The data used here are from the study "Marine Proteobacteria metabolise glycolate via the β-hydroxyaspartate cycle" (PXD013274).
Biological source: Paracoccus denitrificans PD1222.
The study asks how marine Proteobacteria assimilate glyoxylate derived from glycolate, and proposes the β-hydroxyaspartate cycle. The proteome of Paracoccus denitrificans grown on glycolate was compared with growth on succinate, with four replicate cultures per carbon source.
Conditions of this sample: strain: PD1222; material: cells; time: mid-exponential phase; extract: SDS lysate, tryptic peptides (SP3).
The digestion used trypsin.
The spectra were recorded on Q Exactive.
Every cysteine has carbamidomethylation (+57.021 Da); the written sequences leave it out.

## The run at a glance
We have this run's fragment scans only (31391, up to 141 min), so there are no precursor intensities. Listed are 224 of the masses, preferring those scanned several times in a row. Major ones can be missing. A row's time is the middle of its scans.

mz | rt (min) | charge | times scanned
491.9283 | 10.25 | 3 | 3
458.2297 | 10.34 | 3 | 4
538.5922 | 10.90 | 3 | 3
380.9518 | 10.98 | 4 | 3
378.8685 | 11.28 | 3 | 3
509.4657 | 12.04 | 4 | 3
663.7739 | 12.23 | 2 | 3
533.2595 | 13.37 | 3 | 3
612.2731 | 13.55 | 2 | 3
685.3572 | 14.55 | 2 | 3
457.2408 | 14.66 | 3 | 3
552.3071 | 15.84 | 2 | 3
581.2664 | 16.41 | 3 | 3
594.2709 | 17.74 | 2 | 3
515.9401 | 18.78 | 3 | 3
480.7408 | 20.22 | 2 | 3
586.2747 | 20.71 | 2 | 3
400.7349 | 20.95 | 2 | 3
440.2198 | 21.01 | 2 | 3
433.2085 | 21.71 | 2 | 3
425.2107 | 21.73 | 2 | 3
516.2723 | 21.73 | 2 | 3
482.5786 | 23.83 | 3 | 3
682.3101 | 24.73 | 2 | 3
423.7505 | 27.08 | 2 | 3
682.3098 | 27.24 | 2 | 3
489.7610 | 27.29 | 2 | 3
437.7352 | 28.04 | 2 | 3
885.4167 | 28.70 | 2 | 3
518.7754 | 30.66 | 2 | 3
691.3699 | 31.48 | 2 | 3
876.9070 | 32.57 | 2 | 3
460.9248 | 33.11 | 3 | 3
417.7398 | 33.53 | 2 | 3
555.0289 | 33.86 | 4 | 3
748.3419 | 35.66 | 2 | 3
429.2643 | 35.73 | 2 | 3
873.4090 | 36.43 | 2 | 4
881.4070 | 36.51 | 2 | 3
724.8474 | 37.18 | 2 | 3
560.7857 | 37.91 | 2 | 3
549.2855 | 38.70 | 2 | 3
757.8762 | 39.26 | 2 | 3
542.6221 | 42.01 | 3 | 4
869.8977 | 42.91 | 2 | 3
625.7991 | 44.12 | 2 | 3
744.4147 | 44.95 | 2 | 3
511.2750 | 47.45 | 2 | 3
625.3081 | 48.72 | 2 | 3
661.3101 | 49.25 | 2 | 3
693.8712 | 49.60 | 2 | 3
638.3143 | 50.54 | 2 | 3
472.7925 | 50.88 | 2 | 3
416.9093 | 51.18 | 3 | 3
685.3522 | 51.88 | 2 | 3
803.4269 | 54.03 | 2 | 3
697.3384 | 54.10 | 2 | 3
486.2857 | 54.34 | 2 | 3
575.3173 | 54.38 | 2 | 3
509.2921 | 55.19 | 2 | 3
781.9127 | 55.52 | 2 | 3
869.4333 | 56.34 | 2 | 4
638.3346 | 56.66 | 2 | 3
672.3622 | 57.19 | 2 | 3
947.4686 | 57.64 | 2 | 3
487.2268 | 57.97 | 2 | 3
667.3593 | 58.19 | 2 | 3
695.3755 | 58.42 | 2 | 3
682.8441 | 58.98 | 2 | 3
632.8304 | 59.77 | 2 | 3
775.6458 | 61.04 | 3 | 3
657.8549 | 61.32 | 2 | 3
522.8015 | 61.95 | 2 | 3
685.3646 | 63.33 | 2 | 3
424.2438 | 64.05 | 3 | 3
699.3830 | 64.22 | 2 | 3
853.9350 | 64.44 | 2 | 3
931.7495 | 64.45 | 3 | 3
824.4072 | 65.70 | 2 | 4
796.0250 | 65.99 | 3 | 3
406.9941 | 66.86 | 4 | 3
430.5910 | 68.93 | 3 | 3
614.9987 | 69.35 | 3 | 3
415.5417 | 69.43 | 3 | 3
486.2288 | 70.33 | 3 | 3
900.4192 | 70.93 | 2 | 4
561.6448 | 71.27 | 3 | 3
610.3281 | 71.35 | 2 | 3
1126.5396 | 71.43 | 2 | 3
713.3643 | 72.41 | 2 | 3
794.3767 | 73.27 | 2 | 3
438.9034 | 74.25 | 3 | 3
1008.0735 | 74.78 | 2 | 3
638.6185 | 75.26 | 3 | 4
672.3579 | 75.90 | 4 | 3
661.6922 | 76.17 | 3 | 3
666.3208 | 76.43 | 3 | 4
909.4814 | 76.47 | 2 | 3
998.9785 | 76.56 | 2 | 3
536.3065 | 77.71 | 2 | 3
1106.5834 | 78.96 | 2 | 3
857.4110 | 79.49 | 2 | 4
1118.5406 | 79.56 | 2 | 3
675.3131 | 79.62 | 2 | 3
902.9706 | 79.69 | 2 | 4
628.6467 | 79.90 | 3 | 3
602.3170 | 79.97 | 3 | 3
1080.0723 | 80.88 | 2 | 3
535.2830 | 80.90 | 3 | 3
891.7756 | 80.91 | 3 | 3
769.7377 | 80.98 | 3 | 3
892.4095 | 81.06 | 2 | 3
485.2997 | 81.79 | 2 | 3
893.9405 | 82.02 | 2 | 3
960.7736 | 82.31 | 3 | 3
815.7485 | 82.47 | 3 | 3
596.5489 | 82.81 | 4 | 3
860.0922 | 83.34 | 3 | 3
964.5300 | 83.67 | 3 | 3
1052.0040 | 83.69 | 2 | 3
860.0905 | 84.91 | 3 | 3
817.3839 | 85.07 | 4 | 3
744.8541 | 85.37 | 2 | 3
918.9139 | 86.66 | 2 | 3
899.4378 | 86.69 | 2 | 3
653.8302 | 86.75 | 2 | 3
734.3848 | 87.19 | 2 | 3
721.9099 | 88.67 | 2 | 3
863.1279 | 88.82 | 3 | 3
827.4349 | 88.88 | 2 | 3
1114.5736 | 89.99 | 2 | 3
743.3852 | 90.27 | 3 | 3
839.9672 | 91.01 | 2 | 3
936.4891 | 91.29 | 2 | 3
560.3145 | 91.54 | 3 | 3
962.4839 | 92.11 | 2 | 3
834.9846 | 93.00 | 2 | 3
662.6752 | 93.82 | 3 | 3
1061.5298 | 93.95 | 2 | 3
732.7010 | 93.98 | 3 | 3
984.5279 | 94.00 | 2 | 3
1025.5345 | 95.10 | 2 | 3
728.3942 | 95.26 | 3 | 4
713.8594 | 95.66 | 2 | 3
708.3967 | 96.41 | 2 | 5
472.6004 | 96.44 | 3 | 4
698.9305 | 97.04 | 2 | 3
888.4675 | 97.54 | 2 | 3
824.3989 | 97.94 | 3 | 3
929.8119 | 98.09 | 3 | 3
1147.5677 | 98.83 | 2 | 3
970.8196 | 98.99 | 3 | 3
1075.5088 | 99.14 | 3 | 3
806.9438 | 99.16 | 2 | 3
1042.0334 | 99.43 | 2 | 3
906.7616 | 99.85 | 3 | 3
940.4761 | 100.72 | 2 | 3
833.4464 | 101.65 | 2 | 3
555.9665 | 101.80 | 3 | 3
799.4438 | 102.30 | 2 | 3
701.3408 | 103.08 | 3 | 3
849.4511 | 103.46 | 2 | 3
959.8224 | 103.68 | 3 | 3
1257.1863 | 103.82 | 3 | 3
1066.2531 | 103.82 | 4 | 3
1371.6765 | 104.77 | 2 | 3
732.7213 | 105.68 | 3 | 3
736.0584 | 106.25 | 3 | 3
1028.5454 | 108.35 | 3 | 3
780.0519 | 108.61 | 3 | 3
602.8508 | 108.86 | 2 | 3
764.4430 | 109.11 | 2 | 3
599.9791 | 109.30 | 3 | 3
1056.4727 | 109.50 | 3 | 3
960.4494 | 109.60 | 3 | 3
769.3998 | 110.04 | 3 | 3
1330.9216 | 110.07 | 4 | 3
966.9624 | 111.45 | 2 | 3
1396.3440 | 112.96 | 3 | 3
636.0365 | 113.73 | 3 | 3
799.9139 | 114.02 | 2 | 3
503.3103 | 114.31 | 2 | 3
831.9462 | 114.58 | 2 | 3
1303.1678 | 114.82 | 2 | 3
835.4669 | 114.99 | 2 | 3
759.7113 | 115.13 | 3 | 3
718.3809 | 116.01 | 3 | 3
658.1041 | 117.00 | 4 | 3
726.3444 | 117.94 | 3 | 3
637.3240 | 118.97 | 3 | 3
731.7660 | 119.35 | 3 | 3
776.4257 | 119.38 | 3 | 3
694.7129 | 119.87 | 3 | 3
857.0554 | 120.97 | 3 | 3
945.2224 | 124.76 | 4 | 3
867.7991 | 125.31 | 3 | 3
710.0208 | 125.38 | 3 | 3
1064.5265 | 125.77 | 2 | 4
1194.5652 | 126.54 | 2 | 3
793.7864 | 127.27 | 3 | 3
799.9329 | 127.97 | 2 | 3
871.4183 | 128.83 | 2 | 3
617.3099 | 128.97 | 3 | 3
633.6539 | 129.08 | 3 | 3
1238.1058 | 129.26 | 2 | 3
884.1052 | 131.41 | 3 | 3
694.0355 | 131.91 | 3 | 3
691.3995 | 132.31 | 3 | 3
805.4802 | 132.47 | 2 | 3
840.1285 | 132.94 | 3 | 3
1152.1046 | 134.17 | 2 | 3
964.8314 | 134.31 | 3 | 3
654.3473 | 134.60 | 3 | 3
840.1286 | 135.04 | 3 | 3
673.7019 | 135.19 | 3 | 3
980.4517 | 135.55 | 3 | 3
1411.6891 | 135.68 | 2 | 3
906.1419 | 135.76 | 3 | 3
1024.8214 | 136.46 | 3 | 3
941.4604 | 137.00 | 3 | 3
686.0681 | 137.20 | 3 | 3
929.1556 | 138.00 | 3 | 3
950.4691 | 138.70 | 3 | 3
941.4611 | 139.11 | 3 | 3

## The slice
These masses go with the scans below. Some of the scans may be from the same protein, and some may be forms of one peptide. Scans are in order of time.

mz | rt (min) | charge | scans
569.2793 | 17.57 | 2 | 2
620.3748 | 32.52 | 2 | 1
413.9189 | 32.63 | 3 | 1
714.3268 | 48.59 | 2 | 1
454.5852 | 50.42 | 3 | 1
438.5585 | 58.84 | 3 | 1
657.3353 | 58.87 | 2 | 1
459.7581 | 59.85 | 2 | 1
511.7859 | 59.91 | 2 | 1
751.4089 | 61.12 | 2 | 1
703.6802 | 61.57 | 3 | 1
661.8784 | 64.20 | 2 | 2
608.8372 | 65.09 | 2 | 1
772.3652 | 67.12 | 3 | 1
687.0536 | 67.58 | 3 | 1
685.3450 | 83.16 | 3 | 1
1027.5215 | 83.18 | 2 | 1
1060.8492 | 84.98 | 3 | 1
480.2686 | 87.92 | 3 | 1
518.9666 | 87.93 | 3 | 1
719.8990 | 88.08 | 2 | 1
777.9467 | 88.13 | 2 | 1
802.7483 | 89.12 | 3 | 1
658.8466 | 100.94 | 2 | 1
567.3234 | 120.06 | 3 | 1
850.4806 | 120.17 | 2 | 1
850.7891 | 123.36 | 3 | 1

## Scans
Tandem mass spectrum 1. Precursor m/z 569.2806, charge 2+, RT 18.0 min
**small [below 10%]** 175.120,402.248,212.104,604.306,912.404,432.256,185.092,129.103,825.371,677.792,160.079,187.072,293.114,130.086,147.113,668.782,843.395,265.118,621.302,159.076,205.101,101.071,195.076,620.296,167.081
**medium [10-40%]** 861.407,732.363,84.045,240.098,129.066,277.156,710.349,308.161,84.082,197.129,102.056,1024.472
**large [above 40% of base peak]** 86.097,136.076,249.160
Likeliest peptide: IYEGASDVQR
Assignment confidence: 0.99
Assignments: 84.045 (imm. E-H2O); 86.097 (imm. L/I); 101.071 (imm. Q); 102.056 (imm. E); 129.066 (GA internal); 136.076 (imm. Y); 159.076 (AS internal); 175.120 (y1); 187.072 (EG internal); 249.160 (a2); 265.118 (YE-CO internal); 277.156 (b2); 293.114 (YE internal); 402.248 (y3); 604.306 (y5); 732.363 (y7); 843.395 (y8-H2O); 861.407 (y8); 1024.472 (y9)

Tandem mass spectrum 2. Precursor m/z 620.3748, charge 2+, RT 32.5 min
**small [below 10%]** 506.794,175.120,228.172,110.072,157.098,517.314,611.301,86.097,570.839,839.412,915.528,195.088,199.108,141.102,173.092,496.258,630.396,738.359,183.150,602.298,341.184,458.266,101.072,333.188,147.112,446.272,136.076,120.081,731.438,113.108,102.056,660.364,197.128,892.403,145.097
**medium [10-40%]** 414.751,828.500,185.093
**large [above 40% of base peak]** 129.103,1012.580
Likeliest peptide: VKPSPTIAITGR
Assignment confidence: 0.99
Assignments: 86.097 (imm. L/I); 157.098 (PS-CO internal); 175.120 (y1); 185.093 (PS internal); 199.108 (PT internal); 228.172 (b2); 333.188 (y3); 414.751 (y8^2+); 446.272 (y4); 458.266 (y9^2+); 506.794 (y10^2+); 517.314 (y5); 570.839 (y11^2+); 630.396 (y6); 731.438 (y7); 828.500 (y8); 915.528 (y9); 1012.580 (y10)

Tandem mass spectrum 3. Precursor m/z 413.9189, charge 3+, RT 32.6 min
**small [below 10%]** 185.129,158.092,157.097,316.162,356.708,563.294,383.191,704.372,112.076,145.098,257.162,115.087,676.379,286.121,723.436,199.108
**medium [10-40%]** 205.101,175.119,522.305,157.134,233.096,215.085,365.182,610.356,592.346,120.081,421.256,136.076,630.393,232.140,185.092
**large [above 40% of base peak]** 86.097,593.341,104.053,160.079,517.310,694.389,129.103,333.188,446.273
Same neutral mass as scan 2, in a different charge state and at about the same time. Shared peaks include scan 2's y1, y3, y4, y5 and y6.
Likeliest peptide: VKPSPTIAITGR
Assignment confidence: 0.99
Assignments: 86.097 (imm. L/I); 157.097 (PS-CO internal); 157.134 (IA-CO internal); 158.092 (y1-NH3); 175.119 (y1); 185.092 (PS internal); 185.129 (IA internal); 199.108 (PT internal); 232.140 (y2); 316.162 (y3-NH3); 333.188 (y3); 383.191 (PSPT internal); 446.273 (y4); 517.310 (y5); 592.346 (b6-H2O); 610.356 (b6); 630.393 (y6); 723.436 (b7)
Probably mixed in: MTATFVR, 2+, precursor 413.22. Ions: 233.096 (b2); 421.256 (y3); 522.305 (y4); 593.341 (y5); 694.389 (y6)

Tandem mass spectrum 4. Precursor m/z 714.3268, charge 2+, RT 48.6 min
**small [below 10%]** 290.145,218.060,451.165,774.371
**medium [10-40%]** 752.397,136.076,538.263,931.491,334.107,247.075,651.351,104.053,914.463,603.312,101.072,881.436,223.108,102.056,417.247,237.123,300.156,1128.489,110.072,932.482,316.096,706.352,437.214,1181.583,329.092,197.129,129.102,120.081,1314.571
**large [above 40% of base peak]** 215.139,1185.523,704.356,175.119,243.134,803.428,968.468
Likeliest peptide: LEGCSETLTFDR
Assignment confidence: 0.99
Assignments: 102.056 (imm. E); 120.081 (imm. F); 175.119 (y1); 215.139 (a2); 218.060 (GC internal); 243.134 (b2); 290.145 (y2); 300.156 (b3); 437.214 (y3); 538.263 (y4); 651.351 (y5); 752.397 (y6); 881.436 (y7); 968.468 (y8); 1128.489 (y9); 1185.523 (y10); 1314.571 (y11)

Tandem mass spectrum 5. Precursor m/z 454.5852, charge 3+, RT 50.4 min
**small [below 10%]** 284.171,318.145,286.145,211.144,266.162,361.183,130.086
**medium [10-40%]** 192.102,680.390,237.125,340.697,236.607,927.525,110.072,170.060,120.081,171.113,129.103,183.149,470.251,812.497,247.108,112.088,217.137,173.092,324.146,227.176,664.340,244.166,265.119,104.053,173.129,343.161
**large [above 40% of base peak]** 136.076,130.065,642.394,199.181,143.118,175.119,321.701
Likeliest peptide: YTAVDGIPELKR
Assignment confidence: 0.90
Assignments: 112.088 (imm. R-NH3); 136.076 (imm. Y); 175.119 (y1); 237.125 (a2); 247.108 (b2-H2O); 265.119 (b2); 318.145 (b3-H2O); 321.701 (y5^2+); 343.161 (AVDG internal); 642.394 (y5); 812.497 (y7); 927.525 (y8)

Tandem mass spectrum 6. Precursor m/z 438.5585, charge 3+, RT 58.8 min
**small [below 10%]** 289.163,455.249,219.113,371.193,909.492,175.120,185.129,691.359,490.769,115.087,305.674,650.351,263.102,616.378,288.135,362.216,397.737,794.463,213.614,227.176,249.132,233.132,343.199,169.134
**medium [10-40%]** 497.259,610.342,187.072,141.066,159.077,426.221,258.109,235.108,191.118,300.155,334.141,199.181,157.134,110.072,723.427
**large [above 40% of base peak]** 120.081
Likeliest peptide: ADFADALIAHGGR
Assignment confidence: 0.99
Assignments: 110.072 (imm. H); 120.081 (imm. F); 157.134 (AL-CO internal); 159.077 (a2); 175.120 (y1); 185.129 (AL internal); 187.072 (b2); 191.118 (FA-CO internal); 199.181 (LI-CO internal); 213.614 (y4^2+); 219.113 (FA internal); 227.176 (LI internal); 235.108 (DF-CO internal); 249.132 (y5^2+); 258.109 (ADA internal); 263.102 (DF internal); 289.163 (y3); 300.155 (DAL internal); 305.674 (y6^2+); 334.141 (b3); 362.216 (y7^2+); 371.193 (ADAL internal); 397.737 (y8^2+); 426.221 (y4); 455.249 (y9^2+); 490.769 (y10^2+); 497.259 (y5); 610.342 (y6); 723.427 (y7); 794.463 (y8); 909.492 (y9)

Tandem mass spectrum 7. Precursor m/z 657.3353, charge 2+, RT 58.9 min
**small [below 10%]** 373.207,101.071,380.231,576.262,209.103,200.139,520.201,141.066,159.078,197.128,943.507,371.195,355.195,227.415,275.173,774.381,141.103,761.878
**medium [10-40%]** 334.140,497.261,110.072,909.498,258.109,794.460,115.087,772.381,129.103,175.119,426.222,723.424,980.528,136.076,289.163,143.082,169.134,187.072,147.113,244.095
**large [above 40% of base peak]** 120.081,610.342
Same neutral mass as scan 6, at another charge and at about the same time. The peaks in common include that scan's y1, y3, y4, y5, y6, y7, y8 and y9.
Likeliest peptide: ADFADALIAHGGR
Assignment confidence: 0.99
Assignments: 110.072 (imm. H); 120.081 (imm. F); 159.078 (a2); 175.119 (y1); 187.072 (b2); 209.103 (AH internal); 258.109 (ADA internal); 289.163 (y3); 334.140 (b3); 371.195 (ADAL internal); 426.222 (y4); 497.261 (y5); 520.201 (b5); 610.342 (y6); 723.424 (y7); 794.460 (y8); 909.498 (y9); 980.528 (y10)

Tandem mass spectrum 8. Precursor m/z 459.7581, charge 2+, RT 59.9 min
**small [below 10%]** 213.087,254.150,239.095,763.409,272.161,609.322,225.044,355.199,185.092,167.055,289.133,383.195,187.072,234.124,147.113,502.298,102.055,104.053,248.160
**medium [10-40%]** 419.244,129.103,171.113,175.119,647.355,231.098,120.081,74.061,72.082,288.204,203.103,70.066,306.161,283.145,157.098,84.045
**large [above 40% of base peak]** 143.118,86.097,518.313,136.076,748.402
Likeliest peptide: GLTEVLMR
Assignment confidence: 0.99
Assignments: 72.082 (imm. V); 74.061 (imm. T); 84.045 (imm. E-H2O); 86.097 (imm. L/I); 102.055 (imm. E); 104.053 (imm. M); 143.118 (a2); 171.113 (b2); 175.119 (y1); 203.103 (TE-CO internal); 213.087 (TE-H2O internal); 231.098 (TE internal); 254.150 (b3-H2O); 272.161 (b3); 289.133 (y2-NH3); 306.161 (y2); 383.195 (b4-H2O); 419.244 (y3); 518.313 (y4); 647.355 (y5); 748.402 (y6)

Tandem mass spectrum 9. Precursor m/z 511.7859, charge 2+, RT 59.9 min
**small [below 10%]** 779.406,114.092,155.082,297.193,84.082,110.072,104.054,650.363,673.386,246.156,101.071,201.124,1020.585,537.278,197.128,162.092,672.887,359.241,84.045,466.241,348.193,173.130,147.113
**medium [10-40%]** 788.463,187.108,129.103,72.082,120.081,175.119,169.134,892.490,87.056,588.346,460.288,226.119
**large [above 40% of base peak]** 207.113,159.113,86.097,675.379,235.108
Likeliest peptide: SFLSQTLAR
Assignment confidence: 0.99
Assignments: 84.045 (imm. Q-NH3); 86.097 (imm. L/I); 101.071 (imm. Q); 120.081 (imm. F); 173.130 (LS-CO internal); 175.119 (y1); 201.124 (LS internal); 207.113 (a2); 235.108 (b2); 246.156 (y2); 348.193 (b3); 359.241 (y3); 460.288 (y4); 588.346 (y5); 675.379 (y6); 788.463 (y7)
Probably mixed in: SVAGPVKLELAQYR, 3+, precursor 510.96. Ions: 187.108 (b2); 466.241 (y3); 537.278 (y4); 650.363 (y5); 779.406 (y6); 892.490 (y7); 1020.585 (y8)

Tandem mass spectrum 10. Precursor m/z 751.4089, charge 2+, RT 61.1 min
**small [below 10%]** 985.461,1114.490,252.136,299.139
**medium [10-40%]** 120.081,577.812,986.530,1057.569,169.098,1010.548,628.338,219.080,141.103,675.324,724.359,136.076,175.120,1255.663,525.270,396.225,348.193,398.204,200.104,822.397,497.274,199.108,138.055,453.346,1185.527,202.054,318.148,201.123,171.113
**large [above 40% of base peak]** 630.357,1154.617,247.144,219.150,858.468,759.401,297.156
Likeliest peptide: FVTPAQVEPGLTSR
Assignment confidence: 0.90
Assignments: 120.081 (imm. F); 141.103 (PA-CO internal); 169.098 (PA internal); 171.113 (GL internal); 175.120 (y1); 199.108 (TP internal); 200.104 (AQ internal); 201.123 (VT internal); 219.150 (a2); 247.144 (b2); 297.156 (PAQ internal); 348.193 (b3); 396.225 (PAQV internal); 398.204 (TPAQ internal); 525.270 (PAQVE internal); 577.812 (y11^2+); 628.338 (y12^2+); 630.357 (y6); 759.401 (y7); 858.468 (y8); 986.530 (y9); 1057.569 (y10); 1154.617 (y11); 1255.663 (y12)

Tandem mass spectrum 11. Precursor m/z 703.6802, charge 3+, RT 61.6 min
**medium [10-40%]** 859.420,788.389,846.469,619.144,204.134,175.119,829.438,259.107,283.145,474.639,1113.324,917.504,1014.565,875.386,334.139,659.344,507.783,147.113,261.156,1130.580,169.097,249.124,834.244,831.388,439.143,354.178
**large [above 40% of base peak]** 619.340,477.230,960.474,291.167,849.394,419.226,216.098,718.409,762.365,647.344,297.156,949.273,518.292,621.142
Likeliest peptide: FAQENGLDYGPAQVTVGTGGK
Assignment confidence: 0.99
Assignments: 147.113 (y1); 204.134 (y2); 216.098 (GTG internal); 261.156 (y3); 297.156 (PAQ internal); 354.178 (GPAQ internal); 419.226 (y5); 507.783 (y11^2+); 518.292 (y6); 619.340 (y7); 718.409 (y8); 829.438 (y9-NH3); 846.469 (y9); 875.386 (b8); 917.504 (y10); 1014.565 (y11)

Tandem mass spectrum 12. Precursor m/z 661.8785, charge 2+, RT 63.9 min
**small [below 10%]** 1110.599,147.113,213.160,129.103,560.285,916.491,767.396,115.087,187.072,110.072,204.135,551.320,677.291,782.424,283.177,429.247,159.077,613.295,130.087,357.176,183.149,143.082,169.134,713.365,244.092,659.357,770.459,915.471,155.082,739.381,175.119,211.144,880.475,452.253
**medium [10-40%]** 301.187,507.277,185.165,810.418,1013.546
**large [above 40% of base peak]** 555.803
Likeliest peptide: VIPPGSLVMGAPGK
Assignment confidence: 0.99
Assignments: 129.103 (y1-H2O); 130.087 (y1-NH3); 147.113 (y1); 155.082 (PG internal); 183.149 (IP-CO internal); 185.165 (a2); 204.135 (y2); 211.144 (IP internal); 213.160 (b2); 283.177 (y3-H2O); 301.187 (y3); 429.247 (y5); 452.253 (PPGSL internal); 507.277 (y11^2+); 551.320 (b6); 555.803 (y12^2+); 560.285 (y6); 659.357 (y7); 916.491 (y10); 1013.546 (y11); 1110.599 (y12)

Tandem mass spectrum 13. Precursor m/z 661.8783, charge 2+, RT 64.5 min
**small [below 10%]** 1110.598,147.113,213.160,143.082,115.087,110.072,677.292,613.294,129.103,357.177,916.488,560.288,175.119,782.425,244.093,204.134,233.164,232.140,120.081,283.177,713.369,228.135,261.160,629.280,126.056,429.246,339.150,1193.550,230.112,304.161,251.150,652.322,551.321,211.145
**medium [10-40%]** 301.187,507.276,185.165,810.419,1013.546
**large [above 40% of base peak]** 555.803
Same precursor as scan 12. Shared peaks include that scan's y3, y5, y6, y10, y11, y11^2+, y12 and y12^2+.
Likeliest peptide: VIPPGSLVMGAPGK
Assignment confidence: 0.99
Assignments: 129.103 (y1-H2O); 147.113 (y1); 185.165 (a2); 204.134 (y2); 211.145 (IP internal); 213.160 (b2); 283.177 (y3-H2O); 301.187 (y3); 429.246 (y5); 507.276 (y11^2+); 551.321 (b6); 555.803 (y12^2+); 560.288 (y6); 916.488 (y10); 1013.546 (y11); 1110.598 (y12)

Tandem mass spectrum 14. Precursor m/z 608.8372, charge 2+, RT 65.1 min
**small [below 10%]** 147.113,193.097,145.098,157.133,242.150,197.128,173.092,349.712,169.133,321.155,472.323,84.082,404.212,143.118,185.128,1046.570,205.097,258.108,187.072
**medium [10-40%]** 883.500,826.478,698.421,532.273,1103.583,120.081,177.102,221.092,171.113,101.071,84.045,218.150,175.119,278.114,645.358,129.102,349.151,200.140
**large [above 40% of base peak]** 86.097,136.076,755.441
Likeliest peptide: IGYGAGPEALIR
Assignment confidence: 0.99
Assignments: 84.045 (imm. E-H2O); 86.097 (imm. L/I); 136.076 (imm. Y); 143.118 (a2); 157.133 (AL-CO internal); 171.113 (b2); 175.119 (y1); 185.128 (AL internal); 193.097 (GY-CO internal); 221.092 (GY internal); 278.114 (GYG internal); 349.151 (GYGA internal); 349.712 (y6^2+); 472.323 (y4); 698.421 (y6); 755.441 (y7); 826.478 (y8); 883.500 (y9); 1046.570 (y10); 1103.583 (y11)

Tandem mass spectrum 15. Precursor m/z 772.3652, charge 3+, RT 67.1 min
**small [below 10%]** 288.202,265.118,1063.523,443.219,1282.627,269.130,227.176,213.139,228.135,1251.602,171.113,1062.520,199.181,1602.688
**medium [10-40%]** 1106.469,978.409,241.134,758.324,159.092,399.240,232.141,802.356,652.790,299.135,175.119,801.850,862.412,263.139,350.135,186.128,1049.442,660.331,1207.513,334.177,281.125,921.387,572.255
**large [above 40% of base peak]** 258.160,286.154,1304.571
Likeliest peptide: WVILNSPSNPTGAGYGEEHMR
Assignment confidence: 0.99
Assignments: 159.092 (imm. W); 175.119 (y1); 199.181 (IL-CO internal); 227.176 (IL internal); 228.135 (LN internal); 258.160 (a2); 281.125 (NSP-H2O internal); 286.154 (b2); 299.135 (NSP internal); 350.135 (YGE internal); 399.240 (b3); 443.219 (y3); 572.255 (y4); 652.790 (y12^2+); 758.324 (y6); 801.850 (y15^2+); 802.356 (y15^2+ isotope); 921.387 (y7); 978.409 (y8); 1049.442 (y9); 1106.469 (y10); 1207.513 (y11); 1304.571 (y12); 1602.688 (y15)

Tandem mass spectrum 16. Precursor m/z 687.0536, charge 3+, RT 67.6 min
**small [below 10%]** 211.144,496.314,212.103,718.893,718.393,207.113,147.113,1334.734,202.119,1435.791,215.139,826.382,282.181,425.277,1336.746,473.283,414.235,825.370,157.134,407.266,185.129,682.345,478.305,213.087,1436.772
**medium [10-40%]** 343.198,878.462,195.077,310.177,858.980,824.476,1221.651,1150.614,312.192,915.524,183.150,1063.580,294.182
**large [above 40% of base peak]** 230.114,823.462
Likeliest peptide: TQLAPLTLASGKPVATAEYK
Assignment confidence: 0.99
Assignments: 147.113 (y1); 157.134 (LA-CO internal); 183.150 (PL-CO internal); 185.129 (LA internal); 202.119 (a2); 211.144 (PL internal); 212.103 (b2-H2O); 213.087 (b2-NH3); 215.139 (LT internal); 230.114 (b2); 282.181 (LAP internal); 294.182 (PLT-H2O internal); 310.177 (y2); 312.192 (PLT internal); 343.198 (b3); 414.235 (b4); 425.277 (PLTL internal); 496.314 (PLTLA internal); 682.345 (y6); 718.393 (y14^2+); 718.893 (y14^2+ isotope); 823.462 (y16^2+); 858.980 (y17^2+); 878.462 (y8); 915.524 (y18^2+); 1063.580 (y10); 1150.614 (y11); 1221.651 (y12); 1334.734 (y13); 1435.791 (y14)

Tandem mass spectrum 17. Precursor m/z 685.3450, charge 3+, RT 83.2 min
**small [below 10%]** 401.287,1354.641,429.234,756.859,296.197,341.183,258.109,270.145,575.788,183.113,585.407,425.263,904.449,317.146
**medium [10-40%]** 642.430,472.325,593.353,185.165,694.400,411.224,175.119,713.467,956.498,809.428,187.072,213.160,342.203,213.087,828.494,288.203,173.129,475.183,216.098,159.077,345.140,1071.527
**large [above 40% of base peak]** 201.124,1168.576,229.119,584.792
Likeliest peptide: DIISLSAGEPDFDTPAHIR
Assignment confidence: 0.99
Assignments: 159.077 (SA internal); 175.119 (y1); 187.072 (GE internal); 201.124 (a2); 213.087 (PD internal); 216.098 (SAG internal); 229.119 (b2); 258.109 (AGE internal); 270.145 (TPA internal); 288.203 (y2); 342.203 (b3); 345.140 (SAGE internal); 411.224 (b4-H2O); 425.263 (y3); 429.234 (b4); 475.183 (PDFD internal); 575.788 (y10-H2O^2+); 584.792 (y10^2+); 593.353 (y5); 694.400 (y6); 756.859 (y14^2+); 809.428 (y7); 904.449 (y17-H2O^2+); 956.498 (y8); 1071.527 (y9); 1168.576 (y10); 1354.641 (y12)

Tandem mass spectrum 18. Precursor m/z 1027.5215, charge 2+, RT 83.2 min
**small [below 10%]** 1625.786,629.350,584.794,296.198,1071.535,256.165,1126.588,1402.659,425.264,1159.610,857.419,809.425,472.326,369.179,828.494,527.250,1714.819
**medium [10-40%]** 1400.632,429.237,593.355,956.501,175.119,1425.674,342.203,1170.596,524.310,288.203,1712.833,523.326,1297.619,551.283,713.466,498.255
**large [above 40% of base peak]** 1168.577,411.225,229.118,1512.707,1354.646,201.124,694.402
The same neutral mass as scan 17, at another charge and at about the same time. Shared peaks include that scan's y5, y6, y7, y8, y9, y10, y10^2+ and y12.
Likeliest peptide: DIISLSAGEPDFDTPAHIR
Assignment confidence: 0.90
Assignments: 175.119 (y1); 201.124 (a2); 229.118 (b2); 288.203 (y2); 342.203 (b3); 411.225 (b4-H2O); 425.264 (y3); 429.237 (b4); 524.310 (b5-H2O); 527.250 (y9-H2O^2+); 584.794 (y10^2+); 593.355 (y5); 629.350 (b6); 694.402 (y6); 809.425 (y7); 956.501 (y8); 1071.535 (y9); 1168.577 (y10); 1297.619 (y11); 1354.646 (y12); 1425.674 (y13); 1512.707 (y14); 1625.786 (y15); 1712.833 (y16)

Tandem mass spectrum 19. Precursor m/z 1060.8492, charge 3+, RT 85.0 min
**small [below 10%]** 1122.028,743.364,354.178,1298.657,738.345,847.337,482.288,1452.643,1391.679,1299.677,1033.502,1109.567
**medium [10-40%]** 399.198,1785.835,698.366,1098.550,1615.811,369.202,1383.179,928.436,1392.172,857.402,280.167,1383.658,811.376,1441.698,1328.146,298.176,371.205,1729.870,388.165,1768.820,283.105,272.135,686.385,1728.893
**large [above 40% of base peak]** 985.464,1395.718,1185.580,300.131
Likeliest peptide: NANVQDLAICHTDIGYPLSIGANCTIGHR
Assignment confidence: 0.99
Assignments: 272.135 (a3); 280.167 (PLS-H2O internal); 283.105 (b3-NH3); 298.176 (PLS internal); 300.131 (b3); 369.202 (y3); 371.205 (a4); 399.198 (b4); 482.288 (y4); 698.366 (y13^2+); 738.345 (b7-NH3); 743.364 (y6); 857.402 (y7); 928.436 (y8); 985.464 (y9); 1033.502 (b19-NH3^2+); 1098.550 (y10); 1185.580 (y11); 1298.657 (y12); 1383.179 (y25-NH3^2+); 1391.679 (y25^2+); 1395.718 (y13); 1452.643 (b13); 1615.811 (y15); 1728.893 (y16); 1768.820 (b16-NH3); 1785.835 (b16)

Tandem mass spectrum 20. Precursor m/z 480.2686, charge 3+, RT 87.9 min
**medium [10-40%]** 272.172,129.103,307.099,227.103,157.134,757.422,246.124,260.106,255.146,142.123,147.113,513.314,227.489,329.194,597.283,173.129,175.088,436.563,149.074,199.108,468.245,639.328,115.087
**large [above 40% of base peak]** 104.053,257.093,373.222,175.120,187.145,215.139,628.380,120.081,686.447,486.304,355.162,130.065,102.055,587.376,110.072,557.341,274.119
Likeliest peptide: ITPEQLEAAITPR
Assignment confidence: 0.99
Assignments: 102.055 (imm. E); 175.120 (y1); 187.145 (a2); 215.139 (b2); 255.146 (y2-NH3); 272.172 (y2); 355.162 (PEQ internal); 373.222 (y3); 468.245 (PEQL internal); 486.304 (y4); 557.341 (y5); 628.380 (y6); 757.422 (y7)

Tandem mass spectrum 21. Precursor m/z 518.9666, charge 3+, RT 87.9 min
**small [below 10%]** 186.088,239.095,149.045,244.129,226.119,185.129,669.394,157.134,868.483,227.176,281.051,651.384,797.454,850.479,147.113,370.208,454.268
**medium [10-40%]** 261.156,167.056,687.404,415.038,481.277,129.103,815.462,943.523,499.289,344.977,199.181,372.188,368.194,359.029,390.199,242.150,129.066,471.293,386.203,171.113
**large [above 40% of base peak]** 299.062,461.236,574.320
Likeliest peptide: IGAGSLIGAGALIAENK
Assignment confidence: 0.99
Assignments: 129.066 (GA internal); 129.103 (y1-H2O); 147.113 (y1); 157.134 (AL-CO internal); 171.113 (b2); 185.129 (AL internal); 186.088 (GAG internal); 199.181 (LI-CO internal); 227.176 (LI internal); 242.150 (b3); 244.129 (y2-NH3); 261.156 (y2); 368.194 (b5-H2O); 372.188 (y3-H2O); 386.203 (b5); 390.199 (y3); 461.236 (y4); 471.293 (a6); 481.277 (b6-H2O); 499.289 (b6); 574.320 (y5); 651.384 (b8-H2O); 669.394 (b8); 687.404 (y6); 797.454 (b10); 815.462 (y8); 850.479 (b11-H2O); 868.483 (b11); 943.523 (y10)

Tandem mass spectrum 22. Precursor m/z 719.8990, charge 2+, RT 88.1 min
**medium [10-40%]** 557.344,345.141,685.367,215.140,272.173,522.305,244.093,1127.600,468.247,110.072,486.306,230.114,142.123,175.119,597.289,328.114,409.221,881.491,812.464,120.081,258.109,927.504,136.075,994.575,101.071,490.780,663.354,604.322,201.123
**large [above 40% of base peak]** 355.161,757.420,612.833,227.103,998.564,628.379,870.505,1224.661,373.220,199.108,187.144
The same neutral mass as scan 20, at another charge and at about the same time. Recurring here: scan 20's b2, y1, y2, y3, y4, y5, y6 and y7.
Likeliest peptide: ITPEQLEAAITPR
Assignment confidence: 0.99
Assignments: 101.071 (imm. Q); 175.119 (y1); 187.144 (a2); 199.108 (TP internal); 215.140 (b2); 227.103 (PE internal); 230.114 (EQ-CO internal); 258.109 (EQ internal); 272.173 (y2); 355.161 (PEQ internal); 373.220 (y3); 468.247 (PEQL internal); 486.306 (y4); 490.780 (y9-H2O^2+); 557.344 (y5); 597.289 (PEQLE internal); 604.322 (y11-NH3^2+); 612.833 (y11^2+); 628.379 (y6); 663.354 (y12^2+); 757.420 (y7); 870.505 (y8); 998.564 (y9); 1127.600 (y10); 1224.661 (y11)

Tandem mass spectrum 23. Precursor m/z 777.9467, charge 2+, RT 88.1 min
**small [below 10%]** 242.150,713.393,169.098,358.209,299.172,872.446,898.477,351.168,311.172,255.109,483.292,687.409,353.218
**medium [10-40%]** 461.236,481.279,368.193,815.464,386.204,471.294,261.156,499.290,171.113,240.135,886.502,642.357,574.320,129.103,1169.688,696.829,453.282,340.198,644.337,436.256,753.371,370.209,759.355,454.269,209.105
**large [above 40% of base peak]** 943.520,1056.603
The same neutral mass as scan 21, at another charge and at about the same time. Shared peaks include that scan's b5, b6, y2, y4, y5, y6, y8 and y10.
Likeliest peptide: IGAGSLIGAGALIAENK
Assignment confidence: 0.99
Assignments: 129.103 (y1-H2O); 171.113 (b2); 242.150 (b3); 261.156 (y2); 299.172 (b4); 358.209 (a5); 368.193 (b5-H2O); 386.204 (b5); 461.236 (y4); 471.294 (a6); 481.279 (b6-H2O); 499.290 (b6); 574.320 (y5); 687.409 (y6); 815.464 (y8); 886.502 (y9); 943.520 (y10); 1056.603 (y11); 1169.688 (y12)

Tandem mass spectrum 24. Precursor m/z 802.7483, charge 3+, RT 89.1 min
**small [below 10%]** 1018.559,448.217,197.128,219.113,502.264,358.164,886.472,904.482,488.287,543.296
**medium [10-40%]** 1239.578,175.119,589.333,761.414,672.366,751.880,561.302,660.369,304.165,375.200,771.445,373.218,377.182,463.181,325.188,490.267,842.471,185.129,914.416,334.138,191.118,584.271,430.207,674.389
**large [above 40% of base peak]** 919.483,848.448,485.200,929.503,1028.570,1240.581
Likeliest peptide: AISAFALTEPGAGSDVASTATLAER
Assignment confidence: 0.90
Assignments: 175.119 (y1); 185.129 (b2); 191.118 (AF-CO internal); 219.113 (AF internal); 304.165 (y2); 325.188 (b4-H2O); 375.200 (y3); 377.182 (SAFA internal); 485.200 (PGAGSD internal); 488.287 (y4); 490.267 (b5); 543.296 (b6-H2O); 561.302 (b6); 589.333 (y5); 660.369 (y6); 674.389 (b7); 751.880 (y16^2+); 761.414 (y7); 848.448 (y8); 886.472 (b9-H2O); 904.482 (b9); 919.483 (y9); 1018.559 (y10)

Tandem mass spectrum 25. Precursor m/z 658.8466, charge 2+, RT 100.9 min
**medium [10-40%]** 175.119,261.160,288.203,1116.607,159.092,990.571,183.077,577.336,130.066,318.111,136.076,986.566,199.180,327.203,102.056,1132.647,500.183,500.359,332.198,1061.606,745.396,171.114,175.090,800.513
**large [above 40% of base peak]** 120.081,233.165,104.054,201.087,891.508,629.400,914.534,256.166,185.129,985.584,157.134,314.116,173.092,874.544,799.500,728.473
Likeliest peptide: EAMADAVEVLLR
Assignment confidence: 0.99
Assignments: 102.056 (a1); 104.054 (imm. M); 171.114 (AV internal); 173.092 (a2); 175.119 (y1); 183.077 (b2-H2O); 201.087 (b2); 288.203 (y2); 314.116 (b3-H2O); 318.111 (MAD internal); 500.183 (b5-H2O); 500.359 (y4); 629.400 (y5); 728.473 (y6); 799.500 (y7); 914.534 (y8); 985.584 (y9); 1116.607 (y10)
Probably mixed in: ALAAVGFNITAIR, 2+, precursor 658.89. Ions: 185.129 (b2); 256.166 (b3); 327.203 (b4); 891.508 (y8); 990.571 (y9); 1061.606 (y10); 1132.647 (y11)

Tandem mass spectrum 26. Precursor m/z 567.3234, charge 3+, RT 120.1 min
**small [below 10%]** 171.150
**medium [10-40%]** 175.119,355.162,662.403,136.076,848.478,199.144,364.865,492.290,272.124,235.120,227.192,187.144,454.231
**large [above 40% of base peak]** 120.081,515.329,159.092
Likeliest peptide: VVLEPGASVWFGAVLR
Assignment confidence: 0.90
Assignments: 120.081 (imm. F); 159.092 (imm. W); 171.150 (a2); 175.119 (y1); 199.144 (b2); 355.162 (EPGA internal); 515.329 (y5); 662.403 (y6); 848.478 (y7)

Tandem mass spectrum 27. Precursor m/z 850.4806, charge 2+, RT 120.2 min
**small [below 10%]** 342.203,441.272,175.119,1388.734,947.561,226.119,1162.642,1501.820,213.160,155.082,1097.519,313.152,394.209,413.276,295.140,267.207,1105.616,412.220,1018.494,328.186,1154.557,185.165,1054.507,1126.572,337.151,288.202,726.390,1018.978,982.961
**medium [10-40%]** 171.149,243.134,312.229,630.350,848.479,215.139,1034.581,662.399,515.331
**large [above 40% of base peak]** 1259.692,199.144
The same neutral mass as scan 26, at another charge and at about the same time. Shared peaks include scan 26's b2, y1, y5, y6 and y7.
Likeliest peptide: VVLEPGASVWFGAVLR
Assignment confidence: 0.99
Assignments: 155.082 (PG internal); 171.149 (a2); 175.119 (y1); 185.165 (VL-CO internal); 199.144 (b2); 213.160 (VL internal); 215.139 (LE-CO internal); 226.119 (PGA internal); 243.134 (LE internal); 288.202 (y2); 312.229 (b3); 313.152 (PGAS internal); 342.203 (VLE internal); 412.220 (PGASV internal); 413.276 (a4); 441.272 (b4); 515.331 (y5); 630.350 (y12^2+); 662.399 (y6); 848.479 (y7); 1034.581 (y9); 1105.616 (y10); 1162.642 (y11); 1259.692 (y12); 1388.734 (y13); 1501.820 (y14)

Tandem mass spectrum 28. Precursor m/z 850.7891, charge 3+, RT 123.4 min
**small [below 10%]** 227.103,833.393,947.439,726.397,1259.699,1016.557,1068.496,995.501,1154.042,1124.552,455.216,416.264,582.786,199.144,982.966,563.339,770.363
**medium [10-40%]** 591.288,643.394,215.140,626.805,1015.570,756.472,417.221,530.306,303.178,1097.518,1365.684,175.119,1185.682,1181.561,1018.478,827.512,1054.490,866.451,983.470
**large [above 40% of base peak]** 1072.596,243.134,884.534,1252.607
Likeliest peptide: AILHGCTIEEGALIGMGAIILNGAR
Assignment confidence: 0.99
Assignments: 175.119 (y1); 215.140 (TI internal); 243.134 (IE internal); 303.178 (y3); 417.221 (y4); 530.306 (y5); 591.288 (b11^2+); 626.805 (b12^2+); 643.394 (y6); 756.472 (y7); 827.512 (y8); 866.451 (b8); 884.534 (y9); 995.501 (b9); 1015.570 (y10); 1072.596 (y11); 1124.552 (b10); 1181.561 (b11); 1185.682 (y12); 1252.607 (b12); 1365.684 (b13)

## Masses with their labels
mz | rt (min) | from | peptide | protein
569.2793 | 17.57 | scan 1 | IYEGASDVQR | Acyl-CoA dehydrogenase domain protein (A1BCA7)
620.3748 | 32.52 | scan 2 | VKPSPTIAITGR | Aminotransferase (A1B0K5)
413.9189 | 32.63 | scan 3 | VKPSPTIAITGR | Aminotransferase (A1B0K5)
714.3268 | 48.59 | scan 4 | LEGCSETLTFDR | PIN domain-containing protein (A1B6W3)
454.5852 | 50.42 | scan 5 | YTAVDGIPELKR | Aminotransferase (A1B0K5)
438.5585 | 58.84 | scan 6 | ADFADALIAHGGR | PIN domain-containing protein (A1B6W3)
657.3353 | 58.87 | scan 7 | ADFADALIAHGGR | PIN domain-containing protein (A1B6W3)
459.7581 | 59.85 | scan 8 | GLTEVLMR | Aminotransferase (A1B0K5)
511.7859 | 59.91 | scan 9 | SFLSQTLAR | Aminotransferase (A1B0K5)
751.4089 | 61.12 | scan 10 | FVTPAQVEPGLTSR | Aminotransferase (A1B0K5)
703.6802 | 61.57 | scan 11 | FAQENGLDYGPAQVTVGTGGK | Aminotransferase (A1B0K5)
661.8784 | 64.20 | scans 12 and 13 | VIPPGSLVMGAPGK | Transferase hexapeptide protein (A1B909)
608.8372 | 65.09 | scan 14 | IGYGAGPEALIR | Aminotransferase (A1B0K5)
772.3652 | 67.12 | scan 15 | WVILNSPSNPTGAGYGEEHMR | Aminotransferase (A1B0K5)
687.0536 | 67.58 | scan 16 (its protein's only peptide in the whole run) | TQLAPLTLASGKPVATAEYK | MSP domain-containing protein (A1AY01) (rests on one peptide)
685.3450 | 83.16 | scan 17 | DIISLSAGEPDFDTPAHIR | Aminotransferase (A1B0K5)
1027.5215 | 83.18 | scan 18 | DIISLSAGEPDFDTPAHIR | Aminotransferase (A1B0K5)
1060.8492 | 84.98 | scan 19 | NANVQDLAICHTDIGYPLSIGANCTIGHR | Transferase hexapeptide protein (A1B909)
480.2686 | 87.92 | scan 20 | ITPEQLEAAITPR | Aminotransferase (A1B0K5)
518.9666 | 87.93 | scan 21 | IGAGSLIGAGALIAENK | Transferase hexapeptide protein (A1B909)
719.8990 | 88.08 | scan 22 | ITPEQLEAAITPR | Aminotransferase (A1B0K5)
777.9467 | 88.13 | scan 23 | IGAGSLIGAGALIAENK | Transferase hexapeptide protein (A1B909)
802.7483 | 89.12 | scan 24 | AISAFALTEPGAGSDVASTATLAER | Acyl-CoA dehydrogenase domain protein (A1BCA7)
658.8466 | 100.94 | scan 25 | EAMADAVEVLLR | PIN domain-containing protein (A1B6W3)
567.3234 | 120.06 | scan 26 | VVLEPGASVWFGAVLR | Transferase hexapeptide protein (A1B909)
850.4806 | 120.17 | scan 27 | VVLEPGASVWFGAVLR | Transferase hexapeptide protein (A1B909)
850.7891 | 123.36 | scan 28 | AILHGCTIEEGALIGMGAIILNGAR | Transferase hexapeptide protein (A1B909)

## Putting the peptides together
- Scans 1 and 24: 2 peptides of Acyl-CoA dehydrogenase domain protein (Pden_5091, A1BCA7). These scans cover residues 119-143 and 360-369 of its 378 residues.
- Scans 2, 3, 5, 8, 9, 10, 11, 14, 15, 17, 18, 20 and 22: 10 peptides of Aminotransferase (Pden_0938, A1B0K5). These scans cover residues 2-22, 32-50, 64-75, 81-101, 152-164, 167-195, 217-230 and 248-259 of its 400 residues.
- Scans 4, 6, 7 and 25: 3 peptides of PIN domain-containing protein (Pden_3176, A1B6W3). These scans cover residues 60-71 and 95-119 of its 132 residues.
- Scans 12, 13, 19, 21, 23, 26, 27 and 28: 5 peptides of Transferase hexapeptide protein (Pden_3937, A1B909). These scans cover residues 28-43 and 54-138 of its 175 residues.